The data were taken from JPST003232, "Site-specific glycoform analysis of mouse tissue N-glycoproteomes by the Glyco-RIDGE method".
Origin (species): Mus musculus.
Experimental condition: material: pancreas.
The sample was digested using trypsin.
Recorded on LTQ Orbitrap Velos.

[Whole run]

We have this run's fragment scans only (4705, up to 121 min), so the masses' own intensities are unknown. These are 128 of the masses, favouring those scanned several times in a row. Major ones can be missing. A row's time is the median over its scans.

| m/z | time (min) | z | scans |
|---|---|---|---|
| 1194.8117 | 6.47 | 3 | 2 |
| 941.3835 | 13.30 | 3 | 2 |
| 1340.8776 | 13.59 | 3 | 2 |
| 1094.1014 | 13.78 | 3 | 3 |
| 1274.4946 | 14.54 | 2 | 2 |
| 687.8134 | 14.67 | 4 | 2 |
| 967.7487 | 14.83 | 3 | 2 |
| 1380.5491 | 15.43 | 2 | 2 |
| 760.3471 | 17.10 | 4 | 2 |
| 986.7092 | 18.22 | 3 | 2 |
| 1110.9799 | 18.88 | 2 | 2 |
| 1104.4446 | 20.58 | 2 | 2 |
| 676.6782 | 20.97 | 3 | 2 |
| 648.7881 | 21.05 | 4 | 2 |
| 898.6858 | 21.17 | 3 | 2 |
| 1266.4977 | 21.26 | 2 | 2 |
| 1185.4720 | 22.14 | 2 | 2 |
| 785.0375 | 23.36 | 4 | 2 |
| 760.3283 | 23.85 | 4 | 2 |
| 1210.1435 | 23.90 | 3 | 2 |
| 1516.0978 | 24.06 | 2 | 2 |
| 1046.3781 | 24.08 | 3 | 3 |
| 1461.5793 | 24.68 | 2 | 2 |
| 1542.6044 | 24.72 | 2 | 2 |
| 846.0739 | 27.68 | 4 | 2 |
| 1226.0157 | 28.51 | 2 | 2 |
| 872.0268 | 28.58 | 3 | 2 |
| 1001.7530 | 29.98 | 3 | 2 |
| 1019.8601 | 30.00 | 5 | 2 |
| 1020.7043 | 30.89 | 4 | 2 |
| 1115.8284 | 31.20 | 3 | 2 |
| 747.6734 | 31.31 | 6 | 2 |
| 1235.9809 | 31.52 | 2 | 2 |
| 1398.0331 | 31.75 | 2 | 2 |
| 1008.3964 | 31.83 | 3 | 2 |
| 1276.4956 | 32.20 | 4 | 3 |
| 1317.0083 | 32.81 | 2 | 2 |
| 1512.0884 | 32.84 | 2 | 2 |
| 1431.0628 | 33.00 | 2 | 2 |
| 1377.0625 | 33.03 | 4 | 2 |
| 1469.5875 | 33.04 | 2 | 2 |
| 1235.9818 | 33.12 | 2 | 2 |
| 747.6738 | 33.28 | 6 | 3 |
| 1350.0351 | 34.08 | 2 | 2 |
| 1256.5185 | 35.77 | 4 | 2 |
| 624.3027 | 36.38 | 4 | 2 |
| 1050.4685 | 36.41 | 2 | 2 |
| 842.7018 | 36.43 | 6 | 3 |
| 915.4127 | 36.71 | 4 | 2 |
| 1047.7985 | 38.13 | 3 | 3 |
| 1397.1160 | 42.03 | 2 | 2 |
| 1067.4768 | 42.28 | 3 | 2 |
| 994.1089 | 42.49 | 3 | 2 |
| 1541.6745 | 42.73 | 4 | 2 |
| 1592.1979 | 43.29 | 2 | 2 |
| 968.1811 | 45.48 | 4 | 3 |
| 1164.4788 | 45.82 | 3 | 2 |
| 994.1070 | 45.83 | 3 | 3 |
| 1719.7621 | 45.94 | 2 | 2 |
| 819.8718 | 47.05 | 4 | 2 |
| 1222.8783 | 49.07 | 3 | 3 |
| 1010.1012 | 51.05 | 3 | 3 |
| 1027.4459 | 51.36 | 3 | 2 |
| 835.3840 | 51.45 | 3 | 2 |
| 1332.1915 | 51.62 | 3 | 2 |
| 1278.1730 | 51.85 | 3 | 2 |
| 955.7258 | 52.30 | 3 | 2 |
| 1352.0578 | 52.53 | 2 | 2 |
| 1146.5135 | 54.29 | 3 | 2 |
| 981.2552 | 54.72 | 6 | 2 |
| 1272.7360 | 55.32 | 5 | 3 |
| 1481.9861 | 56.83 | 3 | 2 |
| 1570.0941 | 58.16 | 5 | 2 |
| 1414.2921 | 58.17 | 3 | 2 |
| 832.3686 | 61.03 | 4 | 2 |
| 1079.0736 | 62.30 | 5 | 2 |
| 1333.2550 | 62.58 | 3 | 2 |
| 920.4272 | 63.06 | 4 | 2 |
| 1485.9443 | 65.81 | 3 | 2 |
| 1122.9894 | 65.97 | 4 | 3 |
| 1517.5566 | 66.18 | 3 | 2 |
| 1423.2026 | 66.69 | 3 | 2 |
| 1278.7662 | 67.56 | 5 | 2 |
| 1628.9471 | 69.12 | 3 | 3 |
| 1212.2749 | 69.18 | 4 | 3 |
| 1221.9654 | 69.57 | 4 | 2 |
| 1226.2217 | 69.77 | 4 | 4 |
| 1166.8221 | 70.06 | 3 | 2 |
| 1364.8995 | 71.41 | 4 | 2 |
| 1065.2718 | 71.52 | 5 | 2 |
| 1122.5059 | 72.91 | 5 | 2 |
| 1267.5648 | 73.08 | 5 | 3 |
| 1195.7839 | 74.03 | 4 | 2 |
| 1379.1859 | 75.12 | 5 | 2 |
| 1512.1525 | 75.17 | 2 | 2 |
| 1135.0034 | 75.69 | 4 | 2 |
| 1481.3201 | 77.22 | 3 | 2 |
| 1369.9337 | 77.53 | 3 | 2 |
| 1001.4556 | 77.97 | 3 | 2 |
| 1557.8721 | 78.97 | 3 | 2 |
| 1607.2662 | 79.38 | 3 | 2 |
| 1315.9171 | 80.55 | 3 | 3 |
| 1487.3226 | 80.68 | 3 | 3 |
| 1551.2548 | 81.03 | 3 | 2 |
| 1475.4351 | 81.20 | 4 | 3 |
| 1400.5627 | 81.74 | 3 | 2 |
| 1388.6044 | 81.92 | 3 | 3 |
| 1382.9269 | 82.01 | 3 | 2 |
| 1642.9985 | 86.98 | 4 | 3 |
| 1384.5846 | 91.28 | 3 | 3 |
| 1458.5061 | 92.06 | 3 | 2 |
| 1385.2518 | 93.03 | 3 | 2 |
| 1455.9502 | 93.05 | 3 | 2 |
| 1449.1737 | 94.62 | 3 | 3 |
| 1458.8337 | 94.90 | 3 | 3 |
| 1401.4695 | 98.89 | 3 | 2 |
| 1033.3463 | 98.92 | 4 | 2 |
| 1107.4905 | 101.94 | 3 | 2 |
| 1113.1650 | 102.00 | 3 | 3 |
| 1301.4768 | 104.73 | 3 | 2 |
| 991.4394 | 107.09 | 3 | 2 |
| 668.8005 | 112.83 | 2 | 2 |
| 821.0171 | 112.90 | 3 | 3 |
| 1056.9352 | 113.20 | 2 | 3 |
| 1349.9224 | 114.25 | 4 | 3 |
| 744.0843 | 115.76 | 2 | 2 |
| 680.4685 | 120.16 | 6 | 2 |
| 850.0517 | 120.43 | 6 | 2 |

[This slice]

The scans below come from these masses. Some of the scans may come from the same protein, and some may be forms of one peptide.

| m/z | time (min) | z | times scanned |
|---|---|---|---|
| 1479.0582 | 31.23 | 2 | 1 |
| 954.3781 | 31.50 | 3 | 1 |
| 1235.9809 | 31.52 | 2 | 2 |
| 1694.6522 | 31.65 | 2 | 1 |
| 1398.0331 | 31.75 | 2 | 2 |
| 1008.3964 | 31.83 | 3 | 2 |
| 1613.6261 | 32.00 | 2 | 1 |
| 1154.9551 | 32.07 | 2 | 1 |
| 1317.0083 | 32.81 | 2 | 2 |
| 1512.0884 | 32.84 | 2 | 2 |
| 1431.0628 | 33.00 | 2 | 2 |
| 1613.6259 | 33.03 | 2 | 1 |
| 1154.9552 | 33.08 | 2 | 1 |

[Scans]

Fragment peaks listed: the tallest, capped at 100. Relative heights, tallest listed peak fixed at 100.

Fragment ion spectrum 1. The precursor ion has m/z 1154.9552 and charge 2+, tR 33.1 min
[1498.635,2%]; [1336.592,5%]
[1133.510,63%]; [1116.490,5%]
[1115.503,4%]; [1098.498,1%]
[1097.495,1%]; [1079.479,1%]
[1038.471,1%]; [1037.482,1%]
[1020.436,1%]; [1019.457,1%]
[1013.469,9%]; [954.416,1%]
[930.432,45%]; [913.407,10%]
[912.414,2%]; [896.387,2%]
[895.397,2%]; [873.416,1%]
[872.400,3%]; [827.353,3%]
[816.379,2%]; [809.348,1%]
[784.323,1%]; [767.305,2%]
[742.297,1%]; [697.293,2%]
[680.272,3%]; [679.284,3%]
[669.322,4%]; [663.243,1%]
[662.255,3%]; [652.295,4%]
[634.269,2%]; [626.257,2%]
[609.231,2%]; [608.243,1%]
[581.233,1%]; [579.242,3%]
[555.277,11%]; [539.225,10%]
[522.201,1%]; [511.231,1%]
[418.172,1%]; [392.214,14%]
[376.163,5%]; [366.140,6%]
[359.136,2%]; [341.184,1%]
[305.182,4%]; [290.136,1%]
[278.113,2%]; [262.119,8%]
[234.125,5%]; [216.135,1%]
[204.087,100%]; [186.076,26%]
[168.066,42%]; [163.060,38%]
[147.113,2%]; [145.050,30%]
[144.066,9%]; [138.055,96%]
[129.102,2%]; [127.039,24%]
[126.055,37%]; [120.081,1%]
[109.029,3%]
Top candidate: NFN[Glycan:HexNAc2Hex6]YSASK (highly likely)
Peak annotations: 120.081 [imm. F], 129.102 [y1-H2O], 138.055 [oxonium HexNAc fragment], 144.066 [oxonium HexNAc fragment], 147.113 [y1], 168.066 [oxonium HexNAc-2H2O], 186.076 [oxonium HexNAc-H2O], 204.087 [oxonium HexNAc], 216.135 [y2-H2O], 234.125 [a2], 262.119 [b2], 278.113 [internal NY], 305.182 [y3], 359.136 [b3-NH3], 366.140 [oxonium HexHexNAc], 376.163 [b3], 392.214 [y4], 511.231 [a4], 522.201 [b4-NH3], 539.225 [b4], 555.277 [y5], 608.243 [b5-H2O], 609.231 [b5-NH3], 626.257 [b5], 652.295 [y6-NH3], 669.322 [y6], 679.284 [b6-H2O], 680.272 [b6-NH3], 697.293 [b6], 767.305 [b7-NH3], 784.323 [b7], 930.432 [Y0], 1133.510 [Y1], 1336.592 [Y2], 1498.635 [Y3]

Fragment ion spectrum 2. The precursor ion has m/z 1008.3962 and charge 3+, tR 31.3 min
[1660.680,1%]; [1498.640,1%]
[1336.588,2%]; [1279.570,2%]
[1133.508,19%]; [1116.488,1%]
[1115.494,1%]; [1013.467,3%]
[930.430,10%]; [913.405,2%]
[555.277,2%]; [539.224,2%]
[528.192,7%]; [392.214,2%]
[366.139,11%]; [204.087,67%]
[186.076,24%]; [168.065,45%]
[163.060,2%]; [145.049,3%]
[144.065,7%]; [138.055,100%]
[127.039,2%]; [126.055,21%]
Top candidate: NFN[Glycan:HexNAc4Hex7Fuc1]YSASK (highly likely)
Peak annotations: 138.055 [oxonium HexNAc fragment], 144.065 [oxonium HexNAc fragment], 168.065 [oxonium HexNAc-2H2O], 186.076 [oxonium HexNAc-H2O], 204.087 [oxonium HexNAc], 366.139 [oxonium HexHexNAc], 392.214 [y4], 528.192 [oxonium Hex2HexNAc], 539.224 [b4], 555.277 [y5], 930.430 [Y0], 1133.508 [Y1], 1279.570 [Y1+Fuc], 1336.588 [Y2], 1498.640 [Y3], 1660.680 [Y4]

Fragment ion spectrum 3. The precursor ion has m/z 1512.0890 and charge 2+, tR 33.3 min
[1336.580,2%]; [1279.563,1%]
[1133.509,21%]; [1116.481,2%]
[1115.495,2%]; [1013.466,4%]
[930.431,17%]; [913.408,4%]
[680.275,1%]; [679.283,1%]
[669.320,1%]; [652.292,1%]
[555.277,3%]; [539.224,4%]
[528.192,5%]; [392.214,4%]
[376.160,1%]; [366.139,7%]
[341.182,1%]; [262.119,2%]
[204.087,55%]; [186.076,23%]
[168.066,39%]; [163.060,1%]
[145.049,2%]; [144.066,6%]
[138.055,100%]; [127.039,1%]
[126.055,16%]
Top candidate: NFN[Glycan:HexNAc4Hex7Fuc1]YSASK (highly likely)
Peak annotations: 138.055 [oxonium HexNAc fragment], 144.066 [oxonium HexNAc fragment], 168.066 [oxonium HexNAc-2H2O], 186.076 [oxonium HexNAc-H2O], 204.087 [oxonium HexNAc], 262.119 [b2], 366.139 [oxonium HexHexNAc], 376.160 [b3], 392.214 [y4], 528.192 [oxonium Hex2HexNAc], 539.224 [b4], 555.277 [y5], 652.292 [y6-NH3], 669.320 [y6], 679.283 [b6-H2O], 930.431 [Y0], 1133.509 [Y1], 1279.563 [Y1+Fuc], 1336.580 [Y2]

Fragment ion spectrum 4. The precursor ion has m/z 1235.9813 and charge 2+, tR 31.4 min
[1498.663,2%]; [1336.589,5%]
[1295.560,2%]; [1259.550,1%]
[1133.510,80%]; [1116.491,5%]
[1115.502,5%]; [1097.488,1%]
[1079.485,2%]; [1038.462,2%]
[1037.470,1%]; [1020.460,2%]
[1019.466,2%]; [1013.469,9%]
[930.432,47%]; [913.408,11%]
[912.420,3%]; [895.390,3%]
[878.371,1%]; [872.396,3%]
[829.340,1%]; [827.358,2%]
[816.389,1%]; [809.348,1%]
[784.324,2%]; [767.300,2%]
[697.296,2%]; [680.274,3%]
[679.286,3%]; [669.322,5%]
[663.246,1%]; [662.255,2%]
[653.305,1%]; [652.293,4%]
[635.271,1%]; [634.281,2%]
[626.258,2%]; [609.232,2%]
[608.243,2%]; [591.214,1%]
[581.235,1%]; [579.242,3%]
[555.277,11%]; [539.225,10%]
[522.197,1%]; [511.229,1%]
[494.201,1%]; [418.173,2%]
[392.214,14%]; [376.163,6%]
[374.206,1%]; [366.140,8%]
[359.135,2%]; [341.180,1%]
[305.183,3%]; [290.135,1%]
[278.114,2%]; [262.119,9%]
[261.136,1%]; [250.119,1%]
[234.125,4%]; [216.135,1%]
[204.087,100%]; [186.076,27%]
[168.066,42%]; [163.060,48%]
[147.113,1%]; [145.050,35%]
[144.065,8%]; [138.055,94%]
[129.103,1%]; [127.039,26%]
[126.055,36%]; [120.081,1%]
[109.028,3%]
Top candidate: NFN[Glycan:HexNAc2Hex7]YSASK (highly likely)
Peak annotations: 120.081 [imm. F], 129.103 [y1-H2O], 138.055 [oxonium HexNAc fragment], 144.065 [oxonium HexNAc fragment], 147.113 [y1], 168.066 [oxonium HexNAc-2H2O], 186.076 [oxonium HexNAc-H2O], 204.087 [oxonium HexNAc], 216.135 [y2-H2O], 234.125 [a2], 250.119 [internal NY-CO], 262.119 [b2], 278.114 [internal NY], 305.183 [y3], 359.135 [b3-NH3], 366.140 [oxonium HexHexNAc], 374.206 [y4-H2O], 376.163 [b3], 392.214 [y4], 511.229 [a4], 522.197 [b4-NH3], 539.225 [b4], 555.277 [y5], 608.243 [b5-H2O], 609.232 [b5-NH3], 626.258 [b5], 652.293 [y6-NH3], 669.322 [y6], 679.286 [b6-H2O], 680.274 [b6-NH3], 697.296 [b6], 767.300 [b7-NH3], 784.324 [b7], 816.389 [y7], 930.432 [Y0], 1133.510 [Y1], 1336.589 [Y2]

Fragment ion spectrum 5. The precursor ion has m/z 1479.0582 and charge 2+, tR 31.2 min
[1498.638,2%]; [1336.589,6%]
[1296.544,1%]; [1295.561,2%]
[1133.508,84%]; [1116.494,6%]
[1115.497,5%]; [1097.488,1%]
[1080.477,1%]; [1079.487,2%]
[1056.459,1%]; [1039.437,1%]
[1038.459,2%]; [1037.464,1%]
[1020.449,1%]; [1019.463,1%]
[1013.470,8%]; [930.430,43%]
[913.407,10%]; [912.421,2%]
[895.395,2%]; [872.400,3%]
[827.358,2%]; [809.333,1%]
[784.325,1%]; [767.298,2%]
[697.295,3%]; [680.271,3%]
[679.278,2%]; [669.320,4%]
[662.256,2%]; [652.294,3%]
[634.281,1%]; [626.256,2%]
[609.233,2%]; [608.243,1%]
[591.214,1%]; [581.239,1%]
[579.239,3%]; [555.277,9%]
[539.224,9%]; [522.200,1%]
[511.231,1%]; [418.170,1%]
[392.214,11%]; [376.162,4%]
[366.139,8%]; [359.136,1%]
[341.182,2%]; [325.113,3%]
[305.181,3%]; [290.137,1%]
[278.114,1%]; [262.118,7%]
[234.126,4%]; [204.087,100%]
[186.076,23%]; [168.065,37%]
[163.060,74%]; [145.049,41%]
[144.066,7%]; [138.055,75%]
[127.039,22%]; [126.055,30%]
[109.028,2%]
Top candidate: NFN[Glycan:HexNAc2Hex10]YSASK (highly likely)
Peak annotations: 138.055 [oxonium HexNAc fragment], 144.066 [oxonium HexNAc fragment], 168.065 [oxonium HexNAc-2H2O], 186.076 [oxonium HexNAc-H2O], 204.087 [oxonium HexNAc], 234.126 [a2], 262.118 [b2], 278.114 [internal NY], 305.181 [y3], 359.136 [b3-NH3], 366.139 [oxonium HexHexNAc], 376.162 [b3], 392.214 [y4], 511.231 [a4], 522.200 [b4-NH3], 539.224 [b4], 555.277 [y5], 608.243 [b5-H2O], 609.233 [b5-NH3], 626.256 [b5], 652.294 [y6-NH3], 669.320 [y6], 679.278 [b6-H2O], 680.271 [b6-NH3], 697.295 [b6], 767.298 [b7-NH3], 784.325 [b7], 930.430 [Y0], 1133.508 [Y1], 1336.589 [Y2], 1498.638 [Y3]

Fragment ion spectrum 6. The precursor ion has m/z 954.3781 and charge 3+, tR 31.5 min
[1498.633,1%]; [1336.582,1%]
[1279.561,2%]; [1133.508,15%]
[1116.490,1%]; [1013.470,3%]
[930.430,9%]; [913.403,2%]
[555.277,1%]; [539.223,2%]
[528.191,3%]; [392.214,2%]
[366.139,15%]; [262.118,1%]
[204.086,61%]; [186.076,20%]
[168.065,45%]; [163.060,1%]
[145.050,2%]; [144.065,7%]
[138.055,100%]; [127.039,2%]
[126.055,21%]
Top candidate: NFN[Glycan:HexNAc4Hex6Fuc1]YSASK (highly likely)
Peak annotations: 138.055 [oxonium HexNAc fragment], 144.065 [oxonium HexNAc fragment], 168.065 [oxonium HexNAc-2H2O], 186.076 [oxonium HexNAc-H2O], 204.086 [oxonium HexNAc], 262.118 [b2], 366.139 [oxonium HexHexNAc], 392.214 [y4], 528.191 [oxonium Hex2HexNAc], 539.223 [b4], 555.277 [y5], 930.430 [Y0], 1133.508 [Y1], 1279.561 [Y1+Fuc], 1336.582 [Y2], 1498.633 [Y3]

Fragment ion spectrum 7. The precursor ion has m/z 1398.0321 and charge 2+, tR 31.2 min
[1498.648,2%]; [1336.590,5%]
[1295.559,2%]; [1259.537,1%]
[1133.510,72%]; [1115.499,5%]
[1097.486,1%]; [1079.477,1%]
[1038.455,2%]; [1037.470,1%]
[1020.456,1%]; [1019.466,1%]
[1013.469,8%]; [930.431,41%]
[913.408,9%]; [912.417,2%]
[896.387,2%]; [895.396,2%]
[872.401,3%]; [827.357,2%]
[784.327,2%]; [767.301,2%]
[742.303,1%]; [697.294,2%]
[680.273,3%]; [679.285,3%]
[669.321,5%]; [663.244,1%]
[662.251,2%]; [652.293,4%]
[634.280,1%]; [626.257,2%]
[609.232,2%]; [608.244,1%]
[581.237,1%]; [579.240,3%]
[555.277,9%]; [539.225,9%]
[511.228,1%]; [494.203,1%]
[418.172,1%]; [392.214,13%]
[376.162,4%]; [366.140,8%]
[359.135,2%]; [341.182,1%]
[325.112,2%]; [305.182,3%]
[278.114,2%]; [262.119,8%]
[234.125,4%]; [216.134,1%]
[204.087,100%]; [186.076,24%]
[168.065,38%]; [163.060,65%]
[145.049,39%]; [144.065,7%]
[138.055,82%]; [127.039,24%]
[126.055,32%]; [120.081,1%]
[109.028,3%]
Top candidate: NFN[Glycan:HexNAc2Hex9]YSASK (highly likely)
Peak annotations: 120.081 [imm. F], 138.055 [oxonium HexNAc fragment], 144.065 [oxonium HexNAc fragment], 168.065 [oxonium HexNAc-2H2O], 186.076 [oxonium HexNAc-H2O], 204.087 [oxonium HexNAc], 216.134 [y2-H2O], 234.125 [a2], 262.119 [b2], 278.114 [internal NY], 305.182 [y3], 359.135 [b3-NH3], 366.140 [oxonium HexHexNAc], 376.162 [b3], 392.214 [y4], 511.228 [a4], 539.225 [b4], 555.277 [y5], 608.244 [b5-H2O], 609.232 [b5-NH3], 626.257 [b5], 652.293 [y6-NH3], 669.321 [y6], 679.285 [b6-H2O], 680.273 [b6-NH3], 697.294 [b6], 767.301 [b7-NH3], 784.327 [b7], 930.431 [Y0], 1133.510 [Y1], 1336.590 [Y2], 1498.648 [Y3]

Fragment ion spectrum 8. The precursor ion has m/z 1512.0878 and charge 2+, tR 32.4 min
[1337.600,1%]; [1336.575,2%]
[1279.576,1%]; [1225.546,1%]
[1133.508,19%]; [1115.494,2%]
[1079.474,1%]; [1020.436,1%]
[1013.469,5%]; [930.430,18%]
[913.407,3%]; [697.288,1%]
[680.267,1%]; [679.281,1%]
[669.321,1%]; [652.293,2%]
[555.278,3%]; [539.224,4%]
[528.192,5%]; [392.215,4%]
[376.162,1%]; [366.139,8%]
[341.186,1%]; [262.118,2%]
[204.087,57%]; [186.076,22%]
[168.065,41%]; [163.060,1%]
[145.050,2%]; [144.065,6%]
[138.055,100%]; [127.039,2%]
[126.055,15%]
Top candidate: NFN[Glycan:HexNAc4Hex7Fuc1]YSASK (highly likely)
Peak annotations: 138.055 [oxonium HexNAc fragment], 144.065 [oxonium HexNAc fragment], 168.065 [oxonium HexNAc-2H2O], 186.076 [oxonium HexNAc-H2O], 204.087 [oxonium HexNAc], 262.118 [b2], 366.139 [oxonium HexHexNAc], 376.162 [b3], 392.215 [y4], 528.192 [oxonium Hex2HexNAc], 539.224 [b4], 555.278 [y5], 652.293 [y6-NH3], 669.321 [y6], 679.281 [b6-H2O], 680.267 [b6-NH3], 697.288 [b6], 930.430 [Y0], 1133.508 [Y1], 1279.576 [Y1+Fuc]

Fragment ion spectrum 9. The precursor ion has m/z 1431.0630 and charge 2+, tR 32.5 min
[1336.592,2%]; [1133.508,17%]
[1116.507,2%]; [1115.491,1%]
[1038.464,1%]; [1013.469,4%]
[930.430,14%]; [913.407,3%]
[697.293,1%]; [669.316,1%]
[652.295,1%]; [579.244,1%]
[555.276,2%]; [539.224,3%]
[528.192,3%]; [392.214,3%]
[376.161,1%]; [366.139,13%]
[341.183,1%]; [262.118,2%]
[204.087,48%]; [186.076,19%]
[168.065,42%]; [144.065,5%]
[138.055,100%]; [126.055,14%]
Top candidate: NFNYSASK, glycosylated (about 1931 Da of glycan, composition uncertain) (highly likely)
Peak annotations: 138.055 [oxonium HexNAc fragment], 144.065 [oxonium HexNAc fragment], 168.065 [oxonium HexNAc-2H2O], 186.076 [oxonium HexNAc-H2O], 204.087 [oxonium HexNAc], 262.118 [b2], 366.139 [oxonium HexHexNAc], 376.161 [b3], 392.214 [y4], 528.192 [oxonium Hex2HexNAc], 539.224 [b4], 555.276 [y5], 652.295 [y6-NH3], 669.316 [y6], 697.293 [b6], 930.430 [Y0], 1133.508 [Y1], 1336.592 [Y2]

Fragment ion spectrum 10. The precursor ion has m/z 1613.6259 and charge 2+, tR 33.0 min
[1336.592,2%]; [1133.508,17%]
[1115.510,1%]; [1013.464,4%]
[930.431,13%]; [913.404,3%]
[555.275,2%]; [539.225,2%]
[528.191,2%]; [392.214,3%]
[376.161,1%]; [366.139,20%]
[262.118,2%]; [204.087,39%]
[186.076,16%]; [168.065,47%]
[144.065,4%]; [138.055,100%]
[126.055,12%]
Top candidate: NFNYSASK plus an N-glycan near 2296 Da; its composition is open (highly likely)
Peak annotations: 138.055 [oxonium HexNAc fragment], 144.065 [oxonium HexNAc fragment], 168.065 [oxonium HexNAc-2H2O], 186.076 [oxonium HexNAc-H2O], 204.087 [oxonium HexNAc], 262.118 [b2], 366.139 [oxonium HexHexNAc], 376.161 [b3], 392.214 [y4], 528.191 [oxonium Hex2HexNAc], 539.225 [b4], 555.275 [y5], 930.431 [Y0], 1133.508 [Y1], 1336.592 [Y2]

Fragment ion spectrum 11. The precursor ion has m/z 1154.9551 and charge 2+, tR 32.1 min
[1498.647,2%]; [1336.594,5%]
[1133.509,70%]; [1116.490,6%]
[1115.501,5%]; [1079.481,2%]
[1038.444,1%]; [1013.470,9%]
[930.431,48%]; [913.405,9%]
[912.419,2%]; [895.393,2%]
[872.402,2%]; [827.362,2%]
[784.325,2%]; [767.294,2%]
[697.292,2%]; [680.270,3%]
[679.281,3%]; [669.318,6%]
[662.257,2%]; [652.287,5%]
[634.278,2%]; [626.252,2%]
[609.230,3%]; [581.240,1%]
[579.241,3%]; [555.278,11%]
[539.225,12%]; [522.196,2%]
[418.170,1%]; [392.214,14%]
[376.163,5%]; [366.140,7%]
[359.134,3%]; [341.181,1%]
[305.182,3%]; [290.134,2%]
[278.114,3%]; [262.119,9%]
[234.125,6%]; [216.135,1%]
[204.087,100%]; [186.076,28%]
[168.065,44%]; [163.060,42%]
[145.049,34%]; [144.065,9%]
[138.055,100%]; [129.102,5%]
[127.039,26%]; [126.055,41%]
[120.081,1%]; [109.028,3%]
Top candidate: NFN[Glycan:HexNAc2Hex6]YSASK (highly likely)
Peak annotations: 120.081 [imm. F], 129.102 [y1-H2O], 138.055 [oxonium HexNAc fragment], 144.065 [oxonium HexNAc fragment], 168.065 [oxonium HexNAc-2H2O], 186.076 [oxonium HexNAc-H2O], 204.087 [oxonium HexNAc], 216.135 [y2-H2O], 234.125 [a2], 262.119 [b2], 278.114 [internal NY], 305.182 [y3], 359.134 [b3-NH3], 366.140 [oxonium HexHexNAc], 376.163 [b3], 392.214 [y4], 522.196 [b4-NH3], 539.225 [b4], 555.278 [y5], 609.230 [b5-NH3], 626.252 [b5], 652.287 [y6-NH3], 669.318 [y6], 679.281 [b6-H2O], 680.270 [b6-NH3], 697.292 [b6], 767.294 [b7-NH3], 784.325 [b7], 930.431 [Y0], 1133.509 [Y1], 1336.594 [Y2], 1498.647 [Y3]

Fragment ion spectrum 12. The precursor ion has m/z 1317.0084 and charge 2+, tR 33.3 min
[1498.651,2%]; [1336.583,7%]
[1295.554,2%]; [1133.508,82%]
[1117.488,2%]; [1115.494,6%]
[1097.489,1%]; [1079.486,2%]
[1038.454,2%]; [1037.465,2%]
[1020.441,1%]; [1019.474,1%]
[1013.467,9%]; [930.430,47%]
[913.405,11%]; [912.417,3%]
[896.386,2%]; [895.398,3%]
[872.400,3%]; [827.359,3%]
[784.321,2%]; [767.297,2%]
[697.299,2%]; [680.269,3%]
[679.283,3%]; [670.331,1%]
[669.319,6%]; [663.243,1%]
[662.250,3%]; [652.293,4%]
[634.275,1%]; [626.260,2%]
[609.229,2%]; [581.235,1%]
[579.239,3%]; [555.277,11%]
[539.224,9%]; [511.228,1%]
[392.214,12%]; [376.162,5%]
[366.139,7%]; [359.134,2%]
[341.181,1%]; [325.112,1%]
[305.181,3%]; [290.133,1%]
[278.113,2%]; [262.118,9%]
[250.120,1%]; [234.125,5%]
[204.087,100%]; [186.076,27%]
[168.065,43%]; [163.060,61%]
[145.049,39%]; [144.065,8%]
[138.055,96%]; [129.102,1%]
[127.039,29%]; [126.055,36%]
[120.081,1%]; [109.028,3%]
Top candidate: NFN[Glycan:HexNAc2Hex8]YSASK (highly likely)
Peak annotations: 120.081 [imm. F], 129.102 [y1-H2O], 138.055 [oxonium HexNAc fragment], 144.065 [oxonium HexNAc fragment], 168.065 [oxonium HexNAc-2H2O], 186.076 [oxonium HexNAc-H2O], 204.087 [oxonium HexNAc], 234.125 [a2], 250.120 [internal NY-CO], 262.118 [b2], 278.113 [internal NY], 305.181 [y3], 359.134 [b3-NH3], 366.139 [oxonium HexHexNAc], 376.162 [b3], 392.214 [y4], 511.228 [a4], 539.224 [b4], 555.277 [y5], 609.229 [b5-NH3], 626.260 [b5], 652.293 [y6-NH3], 669.319 [y6], 679.283 [b6-H2O], 680.269 [b6-NH3], 697.299 [b6], 767.297 [b7-NH3], 784.321 [b7], 930.430 [Y0], 1133.508 [Y1], 1336.583 [Y2], 1498.651 [Y3]

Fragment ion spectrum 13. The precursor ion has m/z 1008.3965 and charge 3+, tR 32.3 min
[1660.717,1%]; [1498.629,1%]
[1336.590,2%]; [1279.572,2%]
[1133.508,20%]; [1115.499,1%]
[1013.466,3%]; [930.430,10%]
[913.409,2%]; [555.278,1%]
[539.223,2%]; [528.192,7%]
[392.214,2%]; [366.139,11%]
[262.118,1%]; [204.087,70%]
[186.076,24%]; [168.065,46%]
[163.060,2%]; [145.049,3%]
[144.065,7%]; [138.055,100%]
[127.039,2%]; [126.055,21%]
Top candidate: NFN[Glycan:HexNAc4Hex7Fuc1]YSASK (highly likely)
Peak annotations: 138.055 [oxonium HexNAc fragment], 144.065 [oxonium HexNAc fragment], 168.065 [oxonium HexNAc-2H2O], 186.076 [oxonium HexNAc-H2O], 204.087 [oxonium HexNAc], 262.118 [b2], 366.139 [oxonium HexHexNAc], 392.214 [y4], 528.192 [oxonium Hex2HexNAc], 539.223 [b4], 555.278 [y5], 930.430 [Y0], 1133.508 [Y1], 1279.572 [Y1+Fuc], 1336.590 [Y2], 1498.629 [Y3], 1660.717 [Y4]

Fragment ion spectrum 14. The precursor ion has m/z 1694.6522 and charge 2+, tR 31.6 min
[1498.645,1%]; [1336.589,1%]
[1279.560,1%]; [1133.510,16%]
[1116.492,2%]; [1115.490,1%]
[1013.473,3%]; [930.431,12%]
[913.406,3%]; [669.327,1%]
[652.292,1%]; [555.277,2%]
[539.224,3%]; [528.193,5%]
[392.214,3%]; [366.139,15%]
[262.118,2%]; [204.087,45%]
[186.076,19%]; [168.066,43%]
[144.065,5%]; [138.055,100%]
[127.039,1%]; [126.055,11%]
Top candidate: NFN[Glycan:HexNAc5Hex8Fuc1]YSASK (highly likely)
Peak annotations: 138.055 [oxonium HexNAc fragment], 144.065 [oxonium HexNAc fragment], 168.066 [oxonium HexNAc-2H2O], 186.076 [oxonium HexNAc-H2O], 204.087 [oxonium HexNAc], 262.118 [b2], 366.139 [oxonium HexHexNAc], 392.214 [y4], 528.193 [oxonium Hex2HexNAc], 539.224 [b4], 555.277 [y5], 652.292 [y6-NH3], 930.431 [Y0], 1133.510 [Y1], 1279.560 [Y1+Fuc], 1336.589 [Y2], 1498.645 [Y3]

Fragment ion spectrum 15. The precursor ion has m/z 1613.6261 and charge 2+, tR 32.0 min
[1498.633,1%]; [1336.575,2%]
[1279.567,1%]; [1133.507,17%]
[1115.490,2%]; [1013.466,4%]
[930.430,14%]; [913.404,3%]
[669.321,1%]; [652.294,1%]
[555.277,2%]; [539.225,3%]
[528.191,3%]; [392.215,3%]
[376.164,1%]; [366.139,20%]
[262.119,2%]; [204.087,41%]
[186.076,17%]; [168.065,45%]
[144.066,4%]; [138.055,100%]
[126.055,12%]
Top candidate: NFN[Glycan:HexNAc5Hex7Fuc1]YSASK (highly likely)
Peak annotations: 138.055 [oxonium HexNAc fragment], 144.066 [oxonium HexNAc fragment], 168.065 [oxonium HexNAc-2H2O], 186.076 [oxonium HexNAc-H2O], 204.087 [oxonium HexNAc], 262.119 [b2], 366.139 [oxonium HexHexNAc], 376.164 [b3], 392.215 [y4], 528.191 [oxonium Hex2HexNAc], 539.225 [b4], 555.277 [y5], 652.294 [y6-NH3], 669.321 [y6], 930.430 [Y0], 1133.507 [Y1], 1279.567 [Y1+Fuc], 1498.633 [Y3]

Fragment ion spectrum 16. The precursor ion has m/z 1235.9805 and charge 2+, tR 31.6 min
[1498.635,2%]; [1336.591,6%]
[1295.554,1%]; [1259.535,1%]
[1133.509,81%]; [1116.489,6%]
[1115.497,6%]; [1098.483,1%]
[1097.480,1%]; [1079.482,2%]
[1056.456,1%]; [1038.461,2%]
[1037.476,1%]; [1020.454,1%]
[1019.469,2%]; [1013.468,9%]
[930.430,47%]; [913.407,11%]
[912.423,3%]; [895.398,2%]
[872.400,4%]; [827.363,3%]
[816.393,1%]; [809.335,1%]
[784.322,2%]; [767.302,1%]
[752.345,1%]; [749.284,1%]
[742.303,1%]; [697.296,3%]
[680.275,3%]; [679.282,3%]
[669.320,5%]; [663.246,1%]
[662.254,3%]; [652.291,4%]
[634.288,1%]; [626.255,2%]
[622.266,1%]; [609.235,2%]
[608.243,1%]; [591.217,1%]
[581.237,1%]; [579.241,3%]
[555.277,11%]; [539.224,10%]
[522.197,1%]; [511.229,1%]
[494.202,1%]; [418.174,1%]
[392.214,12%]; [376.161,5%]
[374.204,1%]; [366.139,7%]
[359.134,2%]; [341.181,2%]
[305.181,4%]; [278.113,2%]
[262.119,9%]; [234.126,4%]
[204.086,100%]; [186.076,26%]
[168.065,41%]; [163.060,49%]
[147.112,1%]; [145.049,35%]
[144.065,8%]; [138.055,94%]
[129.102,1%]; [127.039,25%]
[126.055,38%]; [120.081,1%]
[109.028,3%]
Top candidate: NFN[Glycan:HexNAc2Hex7]YSASK (highly likely)
Peak annotations: 120.081 [imm. F], 129.102 [y1-H2O], 138.055 [oxonium HexNAc fragment], 144.065 [oxonium HexNAc fragment], 147.112 [y1], 168.065 [oxonium HexNAc-2H2O], 186.076 [oxonium HexNAc-H2O], 204.086 [oxonium HexNAc], 234.126 [a2], 262.119 [b2], 278.113 [internal NY], 305.181 [y3], 359.134 [b3-NH3], 366.139 [oxonium HexHexNAc], 374.204 [y4-H2O], 376.161 [b3], 392.214 [y4], 511.229 [a4], 522.197 [b4-NH3], 539.224 [b4], 555.277 [y5], 608.243 [b5-H2O], 609.235 [b5-NH3], 626.255 [b5], 652.291 [y6-NH3], 669.320 [y6], 679.282 [b6-H2O], 697.296 [b6], 767.302 [b7-NH3], 784.322 [b7], 816.393 [y7], 930.430 [Y0], 1133.509 [Y1], 1336.591 [Y2], 1498.635 [Y3]

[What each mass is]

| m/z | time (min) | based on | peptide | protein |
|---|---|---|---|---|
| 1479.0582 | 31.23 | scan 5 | NFN[Glycan:HexNAc2Hex10]YSASK | Pnliprp1 |
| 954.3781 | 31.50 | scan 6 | NFN[Glycan:HexNAc4Hex6Fuc1]YSASK | Pnliprp1 |
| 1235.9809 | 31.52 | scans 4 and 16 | NFN[Glycan:HexNAc2Hex7]YSASK | Pnliprp1 |
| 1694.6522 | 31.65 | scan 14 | NFN[Glycan:HexNAc5Hex8Fuc1]YSASK | Pnliprp1 |
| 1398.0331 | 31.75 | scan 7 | NFN[Glycan:HexNAc2Hex9]YSASK | Pnliprp1 |
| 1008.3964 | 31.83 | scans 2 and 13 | NFN[Glycan:HexNAc4Hex7Fuc1]YSASK | Pnliprp1 |
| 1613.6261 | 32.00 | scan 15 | NFN[Glycan:HexNAc5Hex7Fuc1]YSASK | Pnliprp1 |
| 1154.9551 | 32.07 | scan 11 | NFN[Glycan:HexNAc2Hex6]YSASK | Pnliprp1 |
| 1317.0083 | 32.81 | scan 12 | NFN[Glycan:HexNAc2Hex8]YSASK | Pnliprp1 |
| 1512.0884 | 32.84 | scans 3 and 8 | NFN[Glycan:HexNAc4Hex7Fuc1]YSASK | Pnliprp1 |
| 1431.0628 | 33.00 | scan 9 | NFNYSASK carrying about 1931 Da of N-glycan of unsettled composition | Pnliprp1 |
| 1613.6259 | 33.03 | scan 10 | NFNYSASK carrying about 2296 Da of N-glycan of unsettled composition | Pnliprp1 |
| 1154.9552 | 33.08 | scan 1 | NFN[Glycan:HexNAc2Hex6]YSASK | Pnliprp1 |